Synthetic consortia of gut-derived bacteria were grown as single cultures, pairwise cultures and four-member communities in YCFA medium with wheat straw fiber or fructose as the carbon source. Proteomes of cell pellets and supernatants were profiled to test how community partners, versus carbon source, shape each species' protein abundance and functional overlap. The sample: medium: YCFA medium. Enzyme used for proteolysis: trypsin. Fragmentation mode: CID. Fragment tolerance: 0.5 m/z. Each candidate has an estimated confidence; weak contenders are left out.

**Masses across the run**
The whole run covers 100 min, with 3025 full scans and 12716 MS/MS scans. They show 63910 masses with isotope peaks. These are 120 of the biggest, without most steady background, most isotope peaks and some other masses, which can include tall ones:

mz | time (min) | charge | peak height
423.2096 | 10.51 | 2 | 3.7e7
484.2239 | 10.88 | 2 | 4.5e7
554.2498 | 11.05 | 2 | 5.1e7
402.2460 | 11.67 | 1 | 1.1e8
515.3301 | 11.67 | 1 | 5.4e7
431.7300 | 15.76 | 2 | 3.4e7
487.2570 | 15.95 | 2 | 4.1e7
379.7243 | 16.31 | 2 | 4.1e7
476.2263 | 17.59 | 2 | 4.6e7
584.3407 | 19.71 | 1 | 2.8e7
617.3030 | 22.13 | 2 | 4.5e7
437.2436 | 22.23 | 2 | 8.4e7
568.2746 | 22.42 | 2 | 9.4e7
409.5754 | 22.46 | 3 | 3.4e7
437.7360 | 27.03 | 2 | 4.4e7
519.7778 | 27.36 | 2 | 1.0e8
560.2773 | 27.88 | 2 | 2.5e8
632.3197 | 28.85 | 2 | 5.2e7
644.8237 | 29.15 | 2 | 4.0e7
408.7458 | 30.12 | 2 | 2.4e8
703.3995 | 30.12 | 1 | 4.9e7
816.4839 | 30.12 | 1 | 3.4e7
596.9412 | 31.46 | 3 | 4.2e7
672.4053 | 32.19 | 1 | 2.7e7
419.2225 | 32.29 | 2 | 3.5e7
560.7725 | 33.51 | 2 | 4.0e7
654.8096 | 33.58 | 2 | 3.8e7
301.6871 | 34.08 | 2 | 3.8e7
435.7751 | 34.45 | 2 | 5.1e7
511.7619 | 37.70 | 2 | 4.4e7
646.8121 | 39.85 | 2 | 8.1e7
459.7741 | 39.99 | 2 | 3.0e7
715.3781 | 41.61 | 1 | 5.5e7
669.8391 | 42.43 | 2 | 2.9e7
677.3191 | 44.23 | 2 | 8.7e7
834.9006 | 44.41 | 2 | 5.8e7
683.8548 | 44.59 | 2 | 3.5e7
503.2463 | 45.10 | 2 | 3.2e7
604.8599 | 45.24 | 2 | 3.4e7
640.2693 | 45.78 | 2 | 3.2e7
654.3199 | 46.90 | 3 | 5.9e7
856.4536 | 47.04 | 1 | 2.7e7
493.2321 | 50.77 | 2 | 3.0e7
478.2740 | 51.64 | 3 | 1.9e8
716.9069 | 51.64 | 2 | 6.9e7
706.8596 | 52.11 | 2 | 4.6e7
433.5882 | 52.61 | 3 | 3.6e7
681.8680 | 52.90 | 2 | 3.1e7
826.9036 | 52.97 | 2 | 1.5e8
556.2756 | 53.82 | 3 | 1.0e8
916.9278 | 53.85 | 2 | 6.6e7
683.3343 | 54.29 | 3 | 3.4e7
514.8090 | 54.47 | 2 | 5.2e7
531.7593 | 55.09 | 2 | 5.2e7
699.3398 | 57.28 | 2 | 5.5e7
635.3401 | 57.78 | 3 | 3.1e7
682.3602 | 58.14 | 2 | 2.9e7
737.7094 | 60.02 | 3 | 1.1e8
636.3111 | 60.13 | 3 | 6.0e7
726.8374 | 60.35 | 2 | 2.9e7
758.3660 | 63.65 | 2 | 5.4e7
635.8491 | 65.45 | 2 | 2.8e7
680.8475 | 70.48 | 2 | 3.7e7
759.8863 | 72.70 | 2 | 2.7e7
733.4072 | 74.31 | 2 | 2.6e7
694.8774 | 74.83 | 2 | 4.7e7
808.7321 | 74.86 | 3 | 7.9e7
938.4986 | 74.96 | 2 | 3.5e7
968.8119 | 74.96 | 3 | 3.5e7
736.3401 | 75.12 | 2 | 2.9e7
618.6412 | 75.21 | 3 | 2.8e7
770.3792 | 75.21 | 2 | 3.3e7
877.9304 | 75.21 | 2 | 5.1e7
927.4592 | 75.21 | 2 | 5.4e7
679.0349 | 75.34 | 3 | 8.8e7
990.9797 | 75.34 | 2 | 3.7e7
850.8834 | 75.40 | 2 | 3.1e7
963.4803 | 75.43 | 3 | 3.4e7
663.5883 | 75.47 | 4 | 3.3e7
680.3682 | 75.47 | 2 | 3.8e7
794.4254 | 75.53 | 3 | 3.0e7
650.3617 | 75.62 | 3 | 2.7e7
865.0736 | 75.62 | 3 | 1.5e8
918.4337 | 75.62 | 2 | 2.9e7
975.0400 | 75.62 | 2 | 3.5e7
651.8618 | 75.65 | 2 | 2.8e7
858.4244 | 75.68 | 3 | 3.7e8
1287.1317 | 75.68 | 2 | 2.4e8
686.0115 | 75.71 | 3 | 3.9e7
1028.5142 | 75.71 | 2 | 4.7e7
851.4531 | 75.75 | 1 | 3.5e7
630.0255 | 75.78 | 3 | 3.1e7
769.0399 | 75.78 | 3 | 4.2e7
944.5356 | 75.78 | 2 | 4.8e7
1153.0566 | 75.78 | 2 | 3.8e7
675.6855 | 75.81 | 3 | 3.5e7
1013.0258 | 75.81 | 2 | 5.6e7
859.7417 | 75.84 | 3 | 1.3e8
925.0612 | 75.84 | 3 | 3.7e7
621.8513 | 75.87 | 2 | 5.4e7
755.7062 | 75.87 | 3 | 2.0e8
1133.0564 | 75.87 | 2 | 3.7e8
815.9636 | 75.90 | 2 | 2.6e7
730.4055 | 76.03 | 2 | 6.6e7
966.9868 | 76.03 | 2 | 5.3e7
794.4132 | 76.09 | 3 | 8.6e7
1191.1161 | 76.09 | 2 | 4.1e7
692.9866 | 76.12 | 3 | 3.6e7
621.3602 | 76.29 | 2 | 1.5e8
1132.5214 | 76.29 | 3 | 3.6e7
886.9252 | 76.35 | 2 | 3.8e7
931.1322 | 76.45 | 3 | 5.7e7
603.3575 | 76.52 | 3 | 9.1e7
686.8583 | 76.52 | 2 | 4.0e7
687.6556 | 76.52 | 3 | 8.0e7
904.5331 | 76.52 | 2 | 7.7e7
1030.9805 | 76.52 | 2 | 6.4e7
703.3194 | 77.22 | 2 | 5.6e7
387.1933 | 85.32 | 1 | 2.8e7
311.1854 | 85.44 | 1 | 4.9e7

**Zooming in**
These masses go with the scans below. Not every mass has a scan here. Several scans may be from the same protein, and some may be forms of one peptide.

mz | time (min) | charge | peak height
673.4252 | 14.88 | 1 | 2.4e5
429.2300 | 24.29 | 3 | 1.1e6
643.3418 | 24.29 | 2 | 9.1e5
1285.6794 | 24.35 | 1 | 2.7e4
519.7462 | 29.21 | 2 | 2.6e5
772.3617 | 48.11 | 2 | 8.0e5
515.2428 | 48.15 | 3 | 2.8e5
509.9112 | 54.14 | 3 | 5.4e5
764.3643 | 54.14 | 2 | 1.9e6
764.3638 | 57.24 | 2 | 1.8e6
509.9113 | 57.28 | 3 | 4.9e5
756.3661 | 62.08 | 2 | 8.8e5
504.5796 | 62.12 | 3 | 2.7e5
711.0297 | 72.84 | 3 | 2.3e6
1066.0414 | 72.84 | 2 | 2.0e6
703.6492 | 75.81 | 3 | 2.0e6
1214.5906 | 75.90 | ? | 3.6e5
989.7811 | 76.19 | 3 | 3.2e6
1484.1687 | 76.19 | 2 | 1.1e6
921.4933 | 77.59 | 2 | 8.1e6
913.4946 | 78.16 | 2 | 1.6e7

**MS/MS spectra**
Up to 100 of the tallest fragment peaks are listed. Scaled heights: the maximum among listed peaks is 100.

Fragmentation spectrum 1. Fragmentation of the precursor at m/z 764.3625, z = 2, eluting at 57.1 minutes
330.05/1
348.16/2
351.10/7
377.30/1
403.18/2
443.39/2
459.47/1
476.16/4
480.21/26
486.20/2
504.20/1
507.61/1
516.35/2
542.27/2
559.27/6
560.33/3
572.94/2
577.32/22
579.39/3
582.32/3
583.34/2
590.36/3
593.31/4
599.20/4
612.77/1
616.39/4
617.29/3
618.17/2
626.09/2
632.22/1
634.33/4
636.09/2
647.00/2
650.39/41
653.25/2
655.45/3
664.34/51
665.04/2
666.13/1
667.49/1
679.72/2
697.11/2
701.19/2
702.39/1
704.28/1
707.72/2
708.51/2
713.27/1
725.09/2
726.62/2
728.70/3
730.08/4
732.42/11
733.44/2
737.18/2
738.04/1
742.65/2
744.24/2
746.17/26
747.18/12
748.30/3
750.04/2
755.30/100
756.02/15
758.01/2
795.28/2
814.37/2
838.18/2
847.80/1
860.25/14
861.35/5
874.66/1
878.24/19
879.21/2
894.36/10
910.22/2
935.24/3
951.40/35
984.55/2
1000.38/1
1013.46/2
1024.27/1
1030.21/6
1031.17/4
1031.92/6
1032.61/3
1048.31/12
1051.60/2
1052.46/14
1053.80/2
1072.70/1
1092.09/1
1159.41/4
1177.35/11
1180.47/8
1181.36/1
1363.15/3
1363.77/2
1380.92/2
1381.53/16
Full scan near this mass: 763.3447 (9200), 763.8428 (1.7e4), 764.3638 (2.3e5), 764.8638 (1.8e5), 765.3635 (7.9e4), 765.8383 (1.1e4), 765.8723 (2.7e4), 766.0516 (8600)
Ions assigned:
- 351.10: y3
- 480.21: y4
- 593.31: y5
- 650.39: y6
- 894.36: y8
- 951.40: y9
- 1052.46: y10
- 1180.47: y11
- 664.34: y12^2+
- 728.70: y13^2+
- 348.16: b3
- 577.32: b5
- 878.24: b8
- 935.24: b9
- 1048.31: b10
- 1177.35: b11
- 1381.53: b13
- 559.27: b5-H2O
- 860.25: b8-H2O
- 1159.41: b11-H2O
- 755.30: p-H2O^2+
- 756.02: p-NH3^2+
- 879.21: b8 iso1
- 1181.36: y11 iso1
Best match: AEM(+15.99)QTGMLGIEGFK (confident)

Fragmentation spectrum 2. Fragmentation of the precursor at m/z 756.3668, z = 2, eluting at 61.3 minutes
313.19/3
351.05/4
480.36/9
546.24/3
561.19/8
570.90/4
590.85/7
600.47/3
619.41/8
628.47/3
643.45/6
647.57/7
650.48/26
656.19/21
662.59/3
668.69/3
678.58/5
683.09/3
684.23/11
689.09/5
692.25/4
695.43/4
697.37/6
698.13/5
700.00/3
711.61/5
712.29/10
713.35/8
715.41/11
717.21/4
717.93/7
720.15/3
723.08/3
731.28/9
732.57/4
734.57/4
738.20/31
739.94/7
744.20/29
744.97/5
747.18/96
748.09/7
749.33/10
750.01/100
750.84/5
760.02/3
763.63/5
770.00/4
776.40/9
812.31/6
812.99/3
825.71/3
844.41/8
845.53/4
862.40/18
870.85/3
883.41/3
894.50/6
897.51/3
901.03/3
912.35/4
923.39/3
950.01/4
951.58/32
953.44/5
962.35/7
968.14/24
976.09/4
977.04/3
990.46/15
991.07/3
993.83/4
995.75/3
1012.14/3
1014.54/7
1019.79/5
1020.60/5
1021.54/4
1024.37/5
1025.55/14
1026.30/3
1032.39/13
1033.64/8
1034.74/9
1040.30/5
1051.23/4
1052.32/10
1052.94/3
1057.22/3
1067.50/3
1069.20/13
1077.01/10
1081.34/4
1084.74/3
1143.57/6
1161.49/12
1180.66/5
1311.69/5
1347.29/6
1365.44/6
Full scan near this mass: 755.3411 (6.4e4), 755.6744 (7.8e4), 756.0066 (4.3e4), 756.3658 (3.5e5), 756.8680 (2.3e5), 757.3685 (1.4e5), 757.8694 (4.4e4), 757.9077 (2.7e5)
Against scan 1, this peptide measures about 15.99 Da lighter. Recurring here: scan 1's y4, y6, y8, y9, y10 and y11. Moved by the same mass: scan 1's b5 to 561.19, b8 to 862.40, b10 to 1032.39, b11 to 1161.49.
Ions assigned:
- 480.36: y4
- 650.48: y6
- 894.50: y8
- 951.58: y9
- 1052.32: y10
- 1180.66: y11
- 1311.69: y12
- 561.19: b5
- 749.33: b7
- 862.40: b8
- 1032.39: b10
- 1161.49: b11
- 731.28: b7-H2O
- 844.41: b8-H2O
- 1014.54: b10-H2O
- 1143.57: b11-H2O
- 747.18: p-H2O^2+
- 845.53: b8-H2O iso1
Best match: AEMQTGMLGIEGFK (confident)

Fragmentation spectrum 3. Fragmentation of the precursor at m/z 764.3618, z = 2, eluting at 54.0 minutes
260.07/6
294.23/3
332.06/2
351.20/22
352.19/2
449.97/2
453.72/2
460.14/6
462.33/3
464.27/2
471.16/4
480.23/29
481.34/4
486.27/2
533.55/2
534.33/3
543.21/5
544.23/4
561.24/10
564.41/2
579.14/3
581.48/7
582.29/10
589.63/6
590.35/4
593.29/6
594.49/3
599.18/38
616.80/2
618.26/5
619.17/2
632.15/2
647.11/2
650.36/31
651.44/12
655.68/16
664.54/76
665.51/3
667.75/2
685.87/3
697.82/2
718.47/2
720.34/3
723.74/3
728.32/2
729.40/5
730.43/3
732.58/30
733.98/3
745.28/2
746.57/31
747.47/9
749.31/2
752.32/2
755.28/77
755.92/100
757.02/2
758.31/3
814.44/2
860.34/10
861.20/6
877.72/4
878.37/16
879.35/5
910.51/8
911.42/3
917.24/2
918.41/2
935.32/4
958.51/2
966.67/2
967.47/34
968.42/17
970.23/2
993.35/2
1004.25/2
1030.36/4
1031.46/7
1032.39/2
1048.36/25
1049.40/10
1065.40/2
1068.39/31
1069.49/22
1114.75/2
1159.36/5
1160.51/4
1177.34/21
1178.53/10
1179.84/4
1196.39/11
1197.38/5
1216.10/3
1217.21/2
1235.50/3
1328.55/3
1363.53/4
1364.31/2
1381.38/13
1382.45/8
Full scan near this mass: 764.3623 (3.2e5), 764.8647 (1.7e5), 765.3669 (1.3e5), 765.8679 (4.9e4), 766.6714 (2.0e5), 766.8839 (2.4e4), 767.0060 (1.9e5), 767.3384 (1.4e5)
The same precursor as scan 1, but 3 min earlier. A modification may sit on another residue here, which would move the fragments between the two sites. Shared peaks include scan 1's b8, b9, b10, y3, y4, y5, y6 and y12^2+.
Ions assigned:
- 294.23: y2
- 351.20: y3
- 480.23: y4
- 593.29: y5
- 650.36: y6
- 910.51: y8
- 967.47: y9
- 1068.39: y10
- 1196.39: y11
- 599.18: y11^2+
- 664.54: y12^2+
- 332.06: b3
- 460.14: b4
- 561.24: b5
- 618.26: b6
- 878.37: b8
- 935.32: b9
- 1048.36: b10
- 543.21: b5-H2O
- 860.34: b8-H2O
- 1030.36: b10-H2O
- 1031.46: b10-NH3
- 1363.53: b13-H2O
- 755.28: p-H2O^2+
- 352.19: y3 iso1
- 481.34: y4 iso1
- 594.49: y5 iso1
- 619.17: b6 iso1
- 651.44: y6 iso1
- 861.20: b8-H2O iso1
- 879.35: b8 iso1
- 911.42: y8 iso1
- 968.42: y9 iso1
- 1032.39: b10-NH3 iso1
- 1049.40: b10 iso1
- 1069.49: y10 iso1
- 1197.38: y11 iso1
Best match: AEMQTGM(+15.99)LGIEGFK (confident)

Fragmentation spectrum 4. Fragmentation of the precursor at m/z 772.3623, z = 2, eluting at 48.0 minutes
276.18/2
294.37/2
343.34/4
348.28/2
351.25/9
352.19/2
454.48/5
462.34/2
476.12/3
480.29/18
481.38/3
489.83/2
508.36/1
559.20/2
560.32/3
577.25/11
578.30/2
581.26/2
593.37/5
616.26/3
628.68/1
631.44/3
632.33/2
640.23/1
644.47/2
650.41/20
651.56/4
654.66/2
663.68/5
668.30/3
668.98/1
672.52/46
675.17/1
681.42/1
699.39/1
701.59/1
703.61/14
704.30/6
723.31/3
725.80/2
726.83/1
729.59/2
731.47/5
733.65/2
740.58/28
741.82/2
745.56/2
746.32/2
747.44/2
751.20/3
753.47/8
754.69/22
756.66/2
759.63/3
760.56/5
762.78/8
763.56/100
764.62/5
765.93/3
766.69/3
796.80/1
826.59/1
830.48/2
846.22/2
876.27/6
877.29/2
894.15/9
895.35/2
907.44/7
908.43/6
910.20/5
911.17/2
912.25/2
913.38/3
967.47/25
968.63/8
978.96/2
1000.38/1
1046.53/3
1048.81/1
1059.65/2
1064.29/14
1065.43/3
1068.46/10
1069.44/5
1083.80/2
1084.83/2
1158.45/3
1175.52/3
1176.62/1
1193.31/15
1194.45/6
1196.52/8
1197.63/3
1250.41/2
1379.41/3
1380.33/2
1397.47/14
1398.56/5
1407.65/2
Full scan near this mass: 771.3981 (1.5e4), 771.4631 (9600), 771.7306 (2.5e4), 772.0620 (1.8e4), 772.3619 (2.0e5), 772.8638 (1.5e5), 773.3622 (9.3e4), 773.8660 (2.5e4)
Against scan 1, the neutral mass is about 16.00 Da heavier. Recurring here: that scan's b5, y3, y4, y5 and y6. Moved by the same mass: scan 1's b8 to 894.15, b10 to 1064.29, b11 to 1193.31, b13 to 1397.47, y9 to 967.47.
Ions assigned:
- 351.25: y3
- 480.29: y4
- 593.37: y5
- 650.41: y6
- 967.47: y9
- 1068.46: y10
- 1196.52: y11
- 672.52: y12^2+
- 476.12: b4
- 577.25: b5
- 894.15: b8
- 1064.29: b10
- 1193.31: b11
- 1397.47: b13
- 276.18: y2-H2O
- 559.20: b5-H2O
- 560.32: b5-NH3
- 616.26: b6-H2O
- 876.27: b8-H2O
- 1046.53: b10-H2O
- 1175.52: b11-H2O
- 1379.41: b13-H2O
- 352.19: y3 iso1
- 481.38: y4 iso1
- 578.30: b5 iso1
- 651.56: y6 iso1
- 968.63: y9 iso1
- 1065.43: b10 iso1
- 1069.44: y10 iso1
- 1176.62: b11-H2O iso1
- 1194.45: b11 iso1
- 1197.63: y11 iso1
- 1380.33: b13-H2O iso1
- 1398.56: b13 iso1
Best match: AEM(+15.99)QTGM(+15.99)LGIEGFK (confident)

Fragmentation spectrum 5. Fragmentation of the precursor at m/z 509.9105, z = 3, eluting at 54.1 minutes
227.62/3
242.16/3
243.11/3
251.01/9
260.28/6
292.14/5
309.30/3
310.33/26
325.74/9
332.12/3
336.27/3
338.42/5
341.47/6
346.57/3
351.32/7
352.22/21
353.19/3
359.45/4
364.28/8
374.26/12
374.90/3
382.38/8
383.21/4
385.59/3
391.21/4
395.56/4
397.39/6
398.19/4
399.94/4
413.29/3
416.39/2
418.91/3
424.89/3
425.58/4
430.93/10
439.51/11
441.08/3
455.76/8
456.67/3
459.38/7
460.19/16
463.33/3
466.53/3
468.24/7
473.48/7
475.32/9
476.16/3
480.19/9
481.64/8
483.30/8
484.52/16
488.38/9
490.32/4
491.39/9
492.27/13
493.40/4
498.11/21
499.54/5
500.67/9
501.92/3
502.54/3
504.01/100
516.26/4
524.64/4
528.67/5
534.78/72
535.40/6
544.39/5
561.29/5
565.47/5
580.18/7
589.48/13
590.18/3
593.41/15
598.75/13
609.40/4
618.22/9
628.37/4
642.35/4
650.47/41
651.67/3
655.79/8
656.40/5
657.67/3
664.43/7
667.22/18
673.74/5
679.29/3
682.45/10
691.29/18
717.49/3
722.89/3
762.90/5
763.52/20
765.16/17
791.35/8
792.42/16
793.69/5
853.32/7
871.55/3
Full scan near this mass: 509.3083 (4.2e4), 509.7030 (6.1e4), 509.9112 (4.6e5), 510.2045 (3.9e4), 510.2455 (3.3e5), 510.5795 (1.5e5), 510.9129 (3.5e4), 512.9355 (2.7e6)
The same neutral mass as scan 3, in a different charge state and at about the same time. Shared peaks include that scan's b3, b4, b5, b6, y4, y5, y6 and y11^2+.
Ions assigned:
- 480.19: y4
- 593.41: y5
- 650.47: y6
- 325.74: y6^2+
- 763.52: y7
- 455.76: y8^2+
- 484.52: y9^2+
- 534.78: y10^2+
- 598.75: y11^2+
- 332.12: b3
- 460.19: b4
- 561.29: b5
- 618.22: b6
- 765.16: b7
- 589.48: b11^2+
- 691.29: b13^2+
- 430.93: b8-H2O^2+
- 682.45: b13-H2O^2+
- 504.01: p-H2O^3+
Best match: AEMQTGM(+15.99)LGIEGFK (confident)

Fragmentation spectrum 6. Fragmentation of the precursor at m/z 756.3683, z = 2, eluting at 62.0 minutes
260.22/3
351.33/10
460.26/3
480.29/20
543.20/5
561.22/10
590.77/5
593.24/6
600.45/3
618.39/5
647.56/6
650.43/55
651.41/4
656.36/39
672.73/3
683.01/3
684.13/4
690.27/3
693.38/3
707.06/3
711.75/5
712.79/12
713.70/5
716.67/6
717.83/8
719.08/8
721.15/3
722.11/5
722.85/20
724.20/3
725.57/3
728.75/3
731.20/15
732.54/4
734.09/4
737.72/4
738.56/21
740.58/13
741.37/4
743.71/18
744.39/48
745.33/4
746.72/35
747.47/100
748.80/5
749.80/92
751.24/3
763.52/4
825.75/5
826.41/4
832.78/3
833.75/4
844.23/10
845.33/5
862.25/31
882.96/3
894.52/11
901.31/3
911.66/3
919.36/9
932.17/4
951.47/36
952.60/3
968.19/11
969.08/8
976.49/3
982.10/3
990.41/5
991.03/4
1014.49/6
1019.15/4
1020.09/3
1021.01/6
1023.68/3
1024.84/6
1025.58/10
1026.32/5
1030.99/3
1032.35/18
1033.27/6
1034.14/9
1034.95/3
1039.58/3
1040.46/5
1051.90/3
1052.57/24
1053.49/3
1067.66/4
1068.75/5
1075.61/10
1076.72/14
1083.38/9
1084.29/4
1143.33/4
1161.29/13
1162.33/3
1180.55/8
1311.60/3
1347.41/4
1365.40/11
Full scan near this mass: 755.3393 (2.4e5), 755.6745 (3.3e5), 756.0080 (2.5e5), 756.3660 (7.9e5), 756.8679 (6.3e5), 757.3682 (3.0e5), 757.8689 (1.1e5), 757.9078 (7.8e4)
The same precursor as scan 2. Recurring here: scan 2's b11, y4, y6, y8, y9, y10, y11 and y12.
Ions assigned:
- 351.33: y3
- 480.29: y4
- 593.24: y5
- 650.43: y6
- 763.52: y7
- 894.52: y8
- 951.47: y9
- 1052.57: y10
- 1180.55: y11
- 1311.60: y12
- 656.36: y12^2+
- 460.26: b4
- 561.22: b5
- 618.39: b6
- 862.25: b8
- 919.36: b9
- 1032.35: b10
- 1161.29: b11
- 1365.40: b13
- 543.20: b5-H2O
- 731.20: b7-H2O
- 844.23: b8-H2O
- 901.31: b9-H2O
- 1014.49: b10-H2O
- 747.47: p-H2O^2+
- 651.41: y6 iso1
- 952.60: y9 iso1
- 1033.27: b10 iso1
- 1053.49: y10 iso1
- 1162.33: b11 iso1
Best match: AEMQTGMLGIEGFK (confident)

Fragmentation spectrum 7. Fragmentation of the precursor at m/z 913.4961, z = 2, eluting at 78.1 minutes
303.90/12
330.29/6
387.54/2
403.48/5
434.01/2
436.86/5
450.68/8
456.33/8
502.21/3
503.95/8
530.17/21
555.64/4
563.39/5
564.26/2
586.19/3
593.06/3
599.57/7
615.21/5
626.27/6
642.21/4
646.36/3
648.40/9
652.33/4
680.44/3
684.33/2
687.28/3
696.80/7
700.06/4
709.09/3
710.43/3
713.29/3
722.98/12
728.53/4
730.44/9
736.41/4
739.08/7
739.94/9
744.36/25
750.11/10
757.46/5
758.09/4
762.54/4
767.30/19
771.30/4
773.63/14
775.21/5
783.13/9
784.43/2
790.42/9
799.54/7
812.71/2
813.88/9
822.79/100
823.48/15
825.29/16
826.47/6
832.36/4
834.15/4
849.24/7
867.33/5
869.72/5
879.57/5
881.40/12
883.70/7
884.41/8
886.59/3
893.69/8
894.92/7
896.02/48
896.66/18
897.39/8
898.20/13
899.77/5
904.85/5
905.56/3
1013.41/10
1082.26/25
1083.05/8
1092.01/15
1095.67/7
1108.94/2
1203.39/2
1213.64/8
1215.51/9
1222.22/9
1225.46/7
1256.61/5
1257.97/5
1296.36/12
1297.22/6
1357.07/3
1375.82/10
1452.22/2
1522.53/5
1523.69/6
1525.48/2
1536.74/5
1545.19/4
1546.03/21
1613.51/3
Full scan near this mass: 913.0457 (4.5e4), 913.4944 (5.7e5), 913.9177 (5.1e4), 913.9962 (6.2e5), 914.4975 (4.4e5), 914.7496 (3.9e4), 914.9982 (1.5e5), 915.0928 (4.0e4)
Ions assigned:
- 744.36: y7
- 1013.41: y10
- 1296.36: y13
- 303.90: b3
- 530.17: b5
- 684.33: b7
- 1082.26: b11
- 1375.82: b14
- 825.29: y8-H2O
- 502.21: a5
- 826.47: y8-H2O iso1
- 1297.22: y13 iso1
Best match: DGMLIGPEGLVPPVVAVY (likely)

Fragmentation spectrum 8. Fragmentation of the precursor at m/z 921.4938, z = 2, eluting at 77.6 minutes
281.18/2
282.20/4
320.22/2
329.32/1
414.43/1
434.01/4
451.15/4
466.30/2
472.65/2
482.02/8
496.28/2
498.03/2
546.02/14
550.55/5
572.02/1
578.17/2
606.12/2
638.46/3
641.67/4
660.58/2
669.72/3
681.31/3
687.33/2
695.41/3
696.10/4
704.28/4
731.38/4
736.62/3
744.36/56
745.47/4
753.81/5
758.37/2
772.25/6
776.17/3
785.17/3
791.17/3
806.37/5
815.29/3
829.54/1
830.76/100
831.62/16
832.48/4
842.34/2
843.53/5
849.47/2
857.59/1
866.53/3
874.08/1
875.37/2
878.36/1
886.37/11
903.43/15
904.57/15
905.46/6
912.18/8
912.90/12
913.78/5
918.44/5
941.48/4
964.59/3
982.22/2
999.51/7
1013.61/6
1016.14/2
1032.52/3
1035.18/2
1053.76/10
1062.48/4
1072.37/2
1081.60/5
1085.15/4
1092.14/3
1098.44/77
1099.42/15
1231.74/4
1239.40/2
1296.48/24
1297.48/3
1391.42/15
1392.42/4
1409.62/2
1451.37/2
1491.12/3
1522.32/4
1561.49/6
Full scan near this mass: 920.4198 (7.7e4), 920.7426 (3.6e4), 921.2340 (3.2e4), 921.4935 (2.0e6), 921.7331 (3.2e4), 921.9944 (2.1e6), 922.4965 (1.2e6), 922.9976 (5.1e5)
Ions assigned:
- 281.18: y2
- 451.15: y4
- 744.36: y7
- 843.53: y8
- 1013.61: y10
- 1296.48: y13
- 320.22: b3
- 546.02: b5
- 886.37: b9
- 999.51: b10
- 1098.44: b11
- 1391.42: b14
- 745.47: y7 iso1
- 1099.42: b11 iso1
- 1297.48: y13 iso1
- 1392.42: b14 iso1
Best match: DGM(+15.99)LIGPEGLVPPVVAVY (confident)

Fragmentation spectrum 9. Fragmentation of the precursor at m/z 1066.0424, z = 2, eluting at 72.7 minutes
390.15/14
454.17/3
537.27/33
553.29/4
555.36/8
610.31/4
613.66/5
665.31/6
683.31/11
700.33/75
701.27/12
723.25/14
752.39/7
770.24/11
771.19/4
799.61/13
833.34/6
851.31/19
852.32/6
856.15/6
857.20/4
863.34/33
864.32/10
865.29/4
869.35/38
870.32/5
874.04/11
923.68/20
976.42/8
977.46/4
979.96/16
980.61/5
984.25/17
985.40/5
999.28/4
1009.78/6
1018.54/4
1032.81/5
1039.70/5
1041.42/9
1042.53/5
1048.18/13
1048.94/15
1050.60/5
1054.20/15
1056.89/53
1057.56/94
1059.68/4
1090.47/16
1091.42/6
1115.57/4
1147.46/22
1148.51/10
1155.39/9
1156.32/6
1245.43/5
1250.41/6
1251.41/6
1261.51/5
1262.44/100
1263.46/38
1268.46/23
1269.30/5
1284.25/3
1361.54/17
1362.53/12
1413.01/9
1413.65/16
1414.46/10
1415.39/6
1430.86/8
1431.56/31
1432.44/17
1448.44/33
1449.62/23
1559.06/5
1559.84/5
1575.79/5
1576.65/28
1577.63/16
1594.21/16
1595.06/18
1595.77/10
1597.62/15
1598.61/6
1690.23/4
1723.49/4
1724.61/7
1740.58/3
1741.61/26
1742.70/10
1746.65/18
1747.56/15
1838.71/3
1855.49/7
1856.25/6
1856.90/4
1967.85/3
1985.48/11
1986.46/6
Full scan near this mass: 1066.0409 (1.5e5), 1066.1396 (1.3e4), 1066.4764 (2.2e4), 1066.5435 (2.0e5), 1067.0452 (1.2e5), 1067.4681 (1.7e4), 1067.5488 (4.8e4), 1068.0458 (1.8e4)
Ions assigned:
- 390.15: y3
- 700.33: y5
- 863.34: y6
- 976.42: y7
- 1090.47: y8
- 1147.46: y9
- 1262.44: y10
- 1361.54: y11
- 1448.44: y12
- 1576.65: y13
- 1746.65: y15
- 874.04: y15^2+
- 923.68: y16^2+
- 979.96: y17^2+
- 555.36: b6
- 683.31: b7
- 770.24: b8
- 869.35: b9
- 984.25: b10
- 1041.42: b11
- 1155.39: b12
- 1268.46: b13
- 1431.56: b14
- 1741.61: b16
- 1245.43: y10-NH3
- 665.31: b7-H2O
- 752.39: b8-H2O
- 851.31: b9-H2O
- 1413.65: b14-H2O
- 1724.61: b16-NH3
- 1838.71: b17-NH3
- 1967.85: b18-NH3
- 537.27: y4 or b6-H2O
- 1056.89: p-H2O^2+
- 701.27: y5 iso1
- 771.19: b8 iso1
- 864.32: y6 iso1
- 870.32: b9 iso1
- 977.46: y7 iso1
- 985.40: b10 iso1
- 1042.53: b11 iso1
- 1091.42: y8 iso1
- 1148.51: y9 iso1
- 1156.32: b12 iso1
- 1263.46: y10 iso1
- 1269.30: b13 iso1
- 1362.53: y11 iso1
- 1414.46: b14-H2O iso1
- 1432.44: b14 iso1
- 1449.62: y12 iso1
- 1742.70: b16 iso1
- 1747.56: y15 iso1
Best match: TALVGLQSVN(+0.98)GNLYYFNEK (confident)

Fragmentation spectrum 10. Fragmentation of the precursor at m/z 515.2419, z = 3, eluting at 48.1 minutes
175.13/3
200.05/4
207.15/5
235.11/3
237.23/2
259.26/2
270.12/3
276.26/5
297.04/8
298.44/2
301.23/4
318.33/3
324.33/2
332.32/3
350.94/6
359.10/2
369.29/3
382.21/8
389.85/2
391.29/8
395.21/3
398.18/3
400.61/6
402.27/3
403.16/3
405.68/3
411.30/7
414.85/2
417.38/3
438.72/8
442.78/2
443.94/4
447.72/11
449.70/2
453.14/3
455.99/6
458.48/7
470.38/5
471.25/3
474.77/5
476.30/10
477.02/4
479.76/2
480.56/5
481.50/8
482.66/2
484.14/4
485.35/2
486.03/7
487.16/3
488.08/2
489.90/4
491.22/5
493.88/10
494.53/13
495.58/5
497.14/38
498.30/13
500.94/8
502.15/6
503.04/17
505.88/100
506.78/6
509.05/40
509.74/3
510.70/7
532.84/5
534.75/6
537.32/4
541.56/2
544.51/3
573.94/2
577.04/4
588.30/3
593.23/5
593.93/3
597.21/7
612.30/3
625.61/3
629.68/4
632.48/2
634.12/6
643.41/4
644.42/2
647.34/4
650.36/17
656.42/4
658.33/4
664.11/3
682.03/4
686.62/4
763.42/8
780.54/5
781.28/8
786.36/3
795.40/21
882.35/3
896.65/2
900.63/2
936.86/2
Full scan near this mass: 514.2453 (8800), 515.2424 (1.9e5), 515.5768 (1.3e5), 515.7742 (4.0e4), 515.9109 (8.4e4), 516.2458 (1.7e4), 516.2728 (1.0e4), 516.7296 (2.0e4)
Against scan 5, this peptide measures about 15.99 Da heavier. The peaks in common include that scan's y5, y6 and y7. Shifted by that mass: that scan's b7 to 781.28.
Ions assigned:
- 593.23: y5
- 650.36: y6
- 763.42: y7
- 781.28: b7
- 447.72: b8^2+
- 438.72: b8-H2O^2+
- 382.21: y7^2+ or b7-H2O^2+
- 476.30: b9^2+ or b4
- 509.05: p-H2O^3+
Best match: AEM(+15.99)QTGM(+15.99)LGIEGFK (confident)

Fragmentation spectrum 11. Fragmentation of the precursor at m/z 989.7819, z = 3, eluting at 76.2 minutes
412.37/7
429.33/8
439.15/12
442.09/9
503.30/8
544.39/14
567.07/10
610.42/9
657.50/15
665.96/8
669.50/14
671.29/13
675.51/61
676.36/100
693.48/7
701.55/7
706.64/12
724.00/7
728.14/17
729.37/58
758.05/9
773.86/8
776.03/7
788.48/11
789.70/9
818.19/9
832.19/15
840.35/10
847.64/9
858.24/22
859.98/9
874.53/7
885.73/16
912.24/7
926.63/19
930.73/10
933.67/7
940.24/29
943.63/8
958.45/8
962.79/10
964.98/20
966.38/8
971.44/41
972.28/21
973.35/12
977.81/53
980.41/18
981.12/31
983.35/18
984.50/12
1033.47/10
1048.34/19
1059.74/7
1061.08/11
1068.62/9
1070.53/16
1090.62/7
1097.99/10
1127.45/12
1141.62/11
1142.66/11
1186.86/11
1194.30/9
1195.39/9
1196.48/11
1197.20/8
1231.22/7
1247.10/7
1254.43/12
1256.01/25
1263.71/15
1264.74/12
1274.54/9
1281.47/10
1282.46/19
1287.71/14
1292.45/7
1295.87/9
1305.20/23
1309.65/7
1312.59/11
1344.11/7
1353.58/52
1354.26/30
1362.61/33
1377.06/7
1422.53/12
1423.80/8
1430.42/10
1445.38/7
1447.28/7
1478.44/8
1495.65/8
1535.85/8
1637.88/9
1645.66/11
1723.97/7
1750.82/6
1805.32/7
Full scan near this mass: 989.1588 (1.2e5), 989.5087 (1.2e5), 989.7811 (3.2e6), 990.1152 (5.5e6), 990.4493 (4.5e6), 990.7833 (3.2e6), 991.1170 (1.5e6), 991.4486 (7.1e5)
Ions assigned:
- 669.50: y5
- 832.19: y6
- 665.96: y12^2+
- 773.86: y14^2+
- 847.64: y15^2+
- 1263.71: y25^2+
- 442.09: b3
- 983.35: b10
- 1070.53: b11
- 1127.45: b12
- 1274.54: b13
- 1068.62: b22^2+
- 1305.20: b25^2+
- 1362.61: b26^2+
- 1312.59: y12-H2O
- 1353.58: b26-H2O^2+
- 984.50: b10 iso1
Best match: YMFGADGAAVSGFFTDPATGATYYFDPK (probable)

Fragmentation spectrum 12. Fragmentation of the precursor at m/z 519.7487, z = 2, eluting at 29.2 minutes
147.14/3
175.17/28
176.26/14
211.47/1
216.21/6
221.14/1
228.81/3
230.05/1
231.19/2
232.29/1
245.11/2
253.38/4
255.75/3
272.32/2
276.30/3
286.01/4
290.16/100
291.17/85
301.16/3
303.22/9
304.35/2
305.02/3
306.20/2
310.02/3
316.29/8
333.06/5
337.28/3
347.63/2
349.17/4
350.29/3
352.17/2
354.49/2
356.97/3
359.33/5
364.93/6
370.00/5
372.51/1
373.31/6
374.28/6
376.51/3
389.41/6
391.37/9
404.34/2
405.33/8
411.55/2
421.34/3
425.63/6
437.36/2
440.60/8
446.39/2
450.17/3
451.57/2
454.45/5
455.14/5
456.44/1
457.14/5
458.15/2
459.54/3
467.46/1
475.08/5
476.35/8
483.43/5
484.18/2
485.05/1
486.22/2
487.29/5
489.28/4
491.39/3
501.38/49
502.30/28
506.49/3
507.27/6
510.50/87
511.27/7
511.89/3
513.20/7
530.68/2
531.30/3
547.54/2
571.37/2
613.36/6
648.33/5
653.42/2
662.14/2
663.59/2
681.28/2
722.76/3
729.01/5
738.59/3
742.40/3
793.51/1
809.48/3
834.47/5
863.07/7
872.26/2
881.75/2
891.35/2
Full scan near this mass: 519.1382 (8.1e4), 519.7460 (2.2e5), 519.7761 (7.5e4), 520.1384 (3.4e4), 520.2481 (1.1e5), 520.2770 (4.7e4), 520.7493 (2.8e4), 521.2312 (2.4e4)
Ions assigned: no ion series assigned
Best match: unknown

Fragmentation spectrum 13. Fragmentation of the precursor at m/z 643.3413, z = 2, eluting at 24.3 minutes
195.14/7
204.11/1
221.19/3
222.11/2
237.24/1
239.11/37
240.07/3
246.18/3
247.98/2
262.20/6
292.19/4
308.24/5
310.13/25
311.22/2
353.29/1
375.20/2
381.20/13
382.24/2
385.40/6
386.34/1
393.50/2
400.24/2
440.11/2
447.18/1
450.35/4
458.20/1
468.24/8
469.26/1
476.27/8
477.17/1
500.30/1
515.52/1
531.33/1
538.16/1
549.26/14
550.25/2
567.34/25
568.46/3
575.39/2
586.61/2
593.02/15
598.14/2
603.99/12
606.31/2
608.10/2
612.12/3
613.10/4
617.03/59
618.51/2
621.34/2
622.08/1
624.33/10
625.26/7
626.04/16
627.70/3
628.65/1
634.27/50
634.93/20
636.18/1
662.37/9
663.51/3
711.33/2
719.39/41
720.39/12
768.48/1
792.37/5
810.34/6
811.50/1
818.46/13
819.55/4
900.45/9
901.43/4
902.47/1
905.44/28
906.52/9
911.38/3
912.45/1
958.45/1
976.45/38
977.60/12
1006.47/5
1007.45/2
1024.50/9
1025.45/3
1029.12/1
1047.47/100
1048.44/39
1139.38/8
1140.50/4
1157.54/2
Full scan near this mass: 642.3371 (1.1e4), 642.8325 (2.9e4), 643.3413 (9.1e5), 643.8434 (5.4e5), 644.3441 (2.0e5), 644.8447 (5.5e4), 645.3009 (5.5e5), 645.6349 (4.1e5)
Ions assigned:
- 262.20: y2
- 476.27: y4
- 662.37: y6
- 719.39: y7
- 818.46: y8
- 905.44: y9
- 976.45: y10
- 1047.47: y11
- 593.02: y12^2+
- 239.11: b2
- 310.13: b3
- 381.20: b4
- 468.24: b5
- 567.34: b6
- 624.33: b7
- 810.34: b9
- 911.38: b10
- 1024.50: b11
- 221.19: b2-H2O
- 292.19: b3-H2O
- 450.35: b5-H2O
- 549.26: b6-H2O
- 606.31: b7-H2O
- 792.37: b9-H2O
- 1006.47: b11-H2O
- 634.27: p-H2O^2+
- 382.24: b4 iso1
- 469.26: b5 iso1
- 477.17: y4 iso1
- 550.25: b6-H2O iso1
- 568.46: b6 iso1
- 663.51: y6 iso1
- 720.39: y7 iso1
- 811.50: b9 iso1
- 819.55: y8 iso1
- 906.52: y9 iso1
- 912.45: b10 iso1
- 977.60: y10 iso1
- 1007.45: b11-H2O iso1
- 1025.45: b11 iso1
- 1048.44: y11 iso1
Best match: THAASVGSVTIDK (confident)

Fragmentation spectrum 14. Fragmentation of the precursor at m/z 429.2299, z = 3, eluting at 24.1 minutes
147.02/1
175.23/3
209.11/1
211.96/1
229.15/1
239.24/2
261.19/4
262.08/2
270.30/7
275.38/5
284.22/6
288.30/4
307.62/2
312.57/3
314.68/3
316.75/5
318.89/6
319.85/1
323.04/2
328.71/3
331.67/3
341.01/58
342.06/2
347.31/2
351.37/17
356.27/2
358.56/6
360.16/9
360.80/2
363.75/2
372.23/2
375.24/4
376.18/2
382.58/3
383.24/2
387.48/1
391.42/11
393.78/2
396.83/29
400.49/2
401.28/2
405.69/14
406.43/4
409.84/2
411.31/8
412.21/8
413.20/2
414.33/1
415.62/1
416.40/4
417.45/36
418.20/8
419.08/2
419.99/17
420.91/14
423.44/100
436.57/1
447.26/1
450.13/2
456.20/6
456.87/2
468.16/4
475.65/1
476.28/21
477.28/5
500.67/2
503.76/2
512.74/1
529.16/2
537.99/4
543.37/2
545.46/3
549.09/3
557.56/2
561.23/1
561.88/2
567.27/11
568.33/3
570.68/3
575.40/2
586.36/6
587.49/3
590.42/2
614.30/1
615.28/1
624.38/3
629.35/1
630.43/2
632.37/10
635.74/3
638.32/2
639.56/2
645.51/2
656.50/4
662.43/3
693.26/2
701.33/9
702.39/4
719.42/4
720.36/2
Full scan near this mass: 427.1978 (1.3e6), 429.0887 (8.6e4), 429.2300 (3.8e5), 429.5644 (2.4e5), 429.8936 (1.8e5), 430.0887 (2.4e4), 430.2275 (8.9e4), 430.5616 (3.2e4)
The same neutral mass as scan 13, in a different charge state and at about the same time. The peaks in common include scan 13's b5, b6, b7, y4, y6 and y7.
Ions assigned:
- 375.24: y3
- 476.28: y4
- 662.43: y6
- 719.42: y7
- 360.16: y7^2+
- 468.16: b5
- 567.27: b6
- 624.38: b7
- 405.69: b9^2+
- 351.37: y7-H2O^2+
- 396.83: b9-H2O^2+
- 423.44: p-H2O^3+
- 477.28: y4 iso1
- 568.33: b6 iso1
- 720.36: y7 iso1
Best match: THAASVGSVTIDK (confident)

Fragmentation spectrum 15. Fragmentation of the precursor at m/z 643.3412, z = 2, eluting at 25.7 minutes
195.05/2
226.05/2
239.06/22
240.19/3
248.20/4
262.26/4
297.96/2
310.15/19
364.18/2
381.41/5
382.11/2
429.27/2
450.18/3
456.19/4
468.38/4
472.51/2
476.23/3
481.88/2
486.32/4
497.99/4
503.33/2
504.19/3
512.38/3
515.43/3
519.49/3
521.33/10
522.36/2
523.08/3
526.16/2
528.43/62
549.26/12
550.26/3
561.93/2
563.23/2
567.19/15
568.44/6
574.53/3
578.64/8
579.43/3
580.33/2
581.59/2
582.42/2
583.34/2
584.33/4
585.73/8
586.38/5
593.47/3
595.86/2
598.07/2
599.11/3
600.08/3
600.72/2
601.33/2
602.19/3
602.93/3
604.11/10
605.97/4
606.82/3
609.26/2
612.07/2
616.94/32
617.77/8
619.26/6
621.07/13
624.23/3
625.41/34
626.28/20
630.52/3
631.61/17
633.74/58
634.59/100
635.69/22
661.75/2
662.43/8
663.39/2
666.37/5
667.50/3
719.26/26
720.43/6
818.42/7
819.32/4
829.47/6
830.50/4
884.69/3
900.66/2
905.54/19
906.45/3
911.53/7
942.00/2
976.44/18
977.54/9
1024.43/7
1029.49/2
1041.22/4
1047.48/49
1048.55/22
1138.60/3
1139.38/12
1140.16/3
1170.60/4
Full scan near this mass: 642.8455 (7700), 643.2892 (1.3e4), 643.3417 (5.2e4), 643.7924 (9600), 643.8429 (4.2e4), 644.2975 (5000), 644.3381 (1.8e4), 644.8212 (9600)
The same neutral mass as scan 14, at another charge, but 2 min later. Shared peaks include that scan's b6, b7, y4 and y7.
Ions assigned:
- 476.23: y4
- 719.26: y7
- 818.42: y8
- 905.54: y9
- 976.44: y10
- 1047.48: y11
- 239.06: b2
- 310.15: b3
- 567.19: b6
- 624.23: b7
- 1024.43: b11
- 1139.38: b12
- 1029.49: y11-H2O
- 450.18: b5-H2O
- 549.26: b6-H2O
- 634.59: p-H2O^2+
- 550.26: b6-H2O iso1
- 720.43: y7 iso1
- 819.32: y8 iso1
- 906.45: y9 iso1
- 977.54: y10 iso1
- 1048.55: y11 iso1
Best match: THAASVGSVTIDK (confident)

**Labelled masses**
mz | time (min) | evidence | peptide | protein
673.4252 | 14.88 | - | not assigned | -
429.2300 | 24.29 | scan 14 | THAASVGSVTIDK | Lyzozyme M1 (1,4-beta-N-acetylmuramidase), GH25 family (A0A1M6BYF4)
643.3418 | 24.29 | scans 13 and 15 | THAASVGSVTIDK | Lyzozyme M1 (1,4-beta-N-acetylmuramidase), GH25 family (A0A1M6BYF4)
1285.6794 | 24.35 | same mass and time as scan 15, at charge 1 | THAASVGSVTIDK | Lyzozyme M1 (1,4-beta-N-acetylmuramidase), GH25 family (A0A1M6BYF4)
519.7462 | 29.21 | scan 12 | not assigned | -
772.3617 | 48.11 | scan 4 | AEM(+15.99)QTGM(+15.99)LGIEGFK | Lyzozyme M1 (1,4-beta-N-acetylmuramidase), GH25 family (A0A1M6BYF4)
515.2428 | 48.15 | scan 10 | AEM(+15.99)QTGM(+15.99)LGIEGFK | Lyzozyme M1 (1,4-beta-N-acetylmuramidase), GH25 family (A0A1M6BYF4)
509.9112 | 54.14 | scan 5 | AEMQTGM(+15.99)LGIEGFK | Lyzozyme M1 (1,4-beta-N-acetylmuramidase), GH25 family (A0A1M6BYF4)
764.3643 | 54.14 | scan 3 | AEMQTGM(+15.99)LGIEGFK | Lyzozyme M1 (1,4-beta-N-acetylmuramidase), GH25 family (A0A1M6BYF4)
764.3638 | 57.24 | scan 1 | AEM(+15.99)QTGMLGIEGFK | Lyzozyme M1 (1,4-beta-N-acetylmuramidase), GH25 family (A0A1M6BYF4)
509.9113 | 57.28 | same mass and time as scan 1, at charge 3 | AEM(+15.99)QTGMLGIEGFK | Lyzozyme M1 (1,4-beta-N-acetylmuramidase), GH25 family (A0A1M6BYF4)
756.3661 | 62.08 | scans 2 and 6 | AEMQTGMLGIEGFK | Lyzozyme M1 (1,4-beta-N-acetylmuramidase), GH25 family (A0A1M6BYF4)
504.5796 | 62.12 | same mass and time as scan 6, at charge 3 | AEMQTGMLGIEGFK | Lyzozyme M1 (1,4-beta-N-acetylmuramidase), GH25 family (A0A1M6BYF4)
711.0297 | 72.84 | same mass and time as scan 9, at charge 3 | TALVGLQSVN(+0.98)GNLYYFNEK | Lyzozyme M1 (1,4-beta-N-acetylmuramidase), GH25 family (A0A1M6BYF4)
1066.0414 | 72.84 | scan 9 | TALVGLQSVN(+0.98)GNLYYFNEK | Lyzozyme M1 (1,4-beta-N-acetylmuramidase), GH25 family (A0A1M6BYF4)
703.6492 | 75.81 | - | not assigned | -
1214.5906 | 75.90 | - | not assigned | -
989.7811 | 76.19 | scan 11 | YMFGADGAAVSGFFTDPATGATYYFDPK | Lyzozyme M1 (1,4-beta-N-acetylmuramidase), GH25 family (A0A1M6BYF4)
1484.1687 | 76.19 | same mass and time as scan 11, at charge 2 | YMFGADGAAVSGFFTDPATGATYYFDPK | Lyzozyme M1 (1,4-beta-N-acetylmuramidase), GH25 family (A0A1M6BYF4)
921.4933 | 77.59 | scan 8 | DGM(+15.99)LIGPEGLVPPVVAVY | Lyzozyme M1 (1,4-beta-N-acetylmuramidase), GH25 family (A0A1M6BYF4)
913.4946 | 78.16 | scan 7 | DGMLIGPEGLVPPVVAVY (uncertain) | Lyzozyme M1 (1,4-beta-N-acetylmuramidase), GH25 family (A0A1M6BYF4), if the peptide is right

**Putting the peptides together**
- Scans 1, 2, 3, 4, 5, 6, 8, 9, 10, 11, 13, 14 and 15: 5 peptides of Lyzozyme M1 (1,4-beta-N-acetylmuramidase), GH25 family (SAMN02745229_03251, A0A1M6BYF4, Butyrivibrio fibrisolvens). These scans cover residues 415-488 and 595-612 of its 612 residues. Scan 7 may belong here too.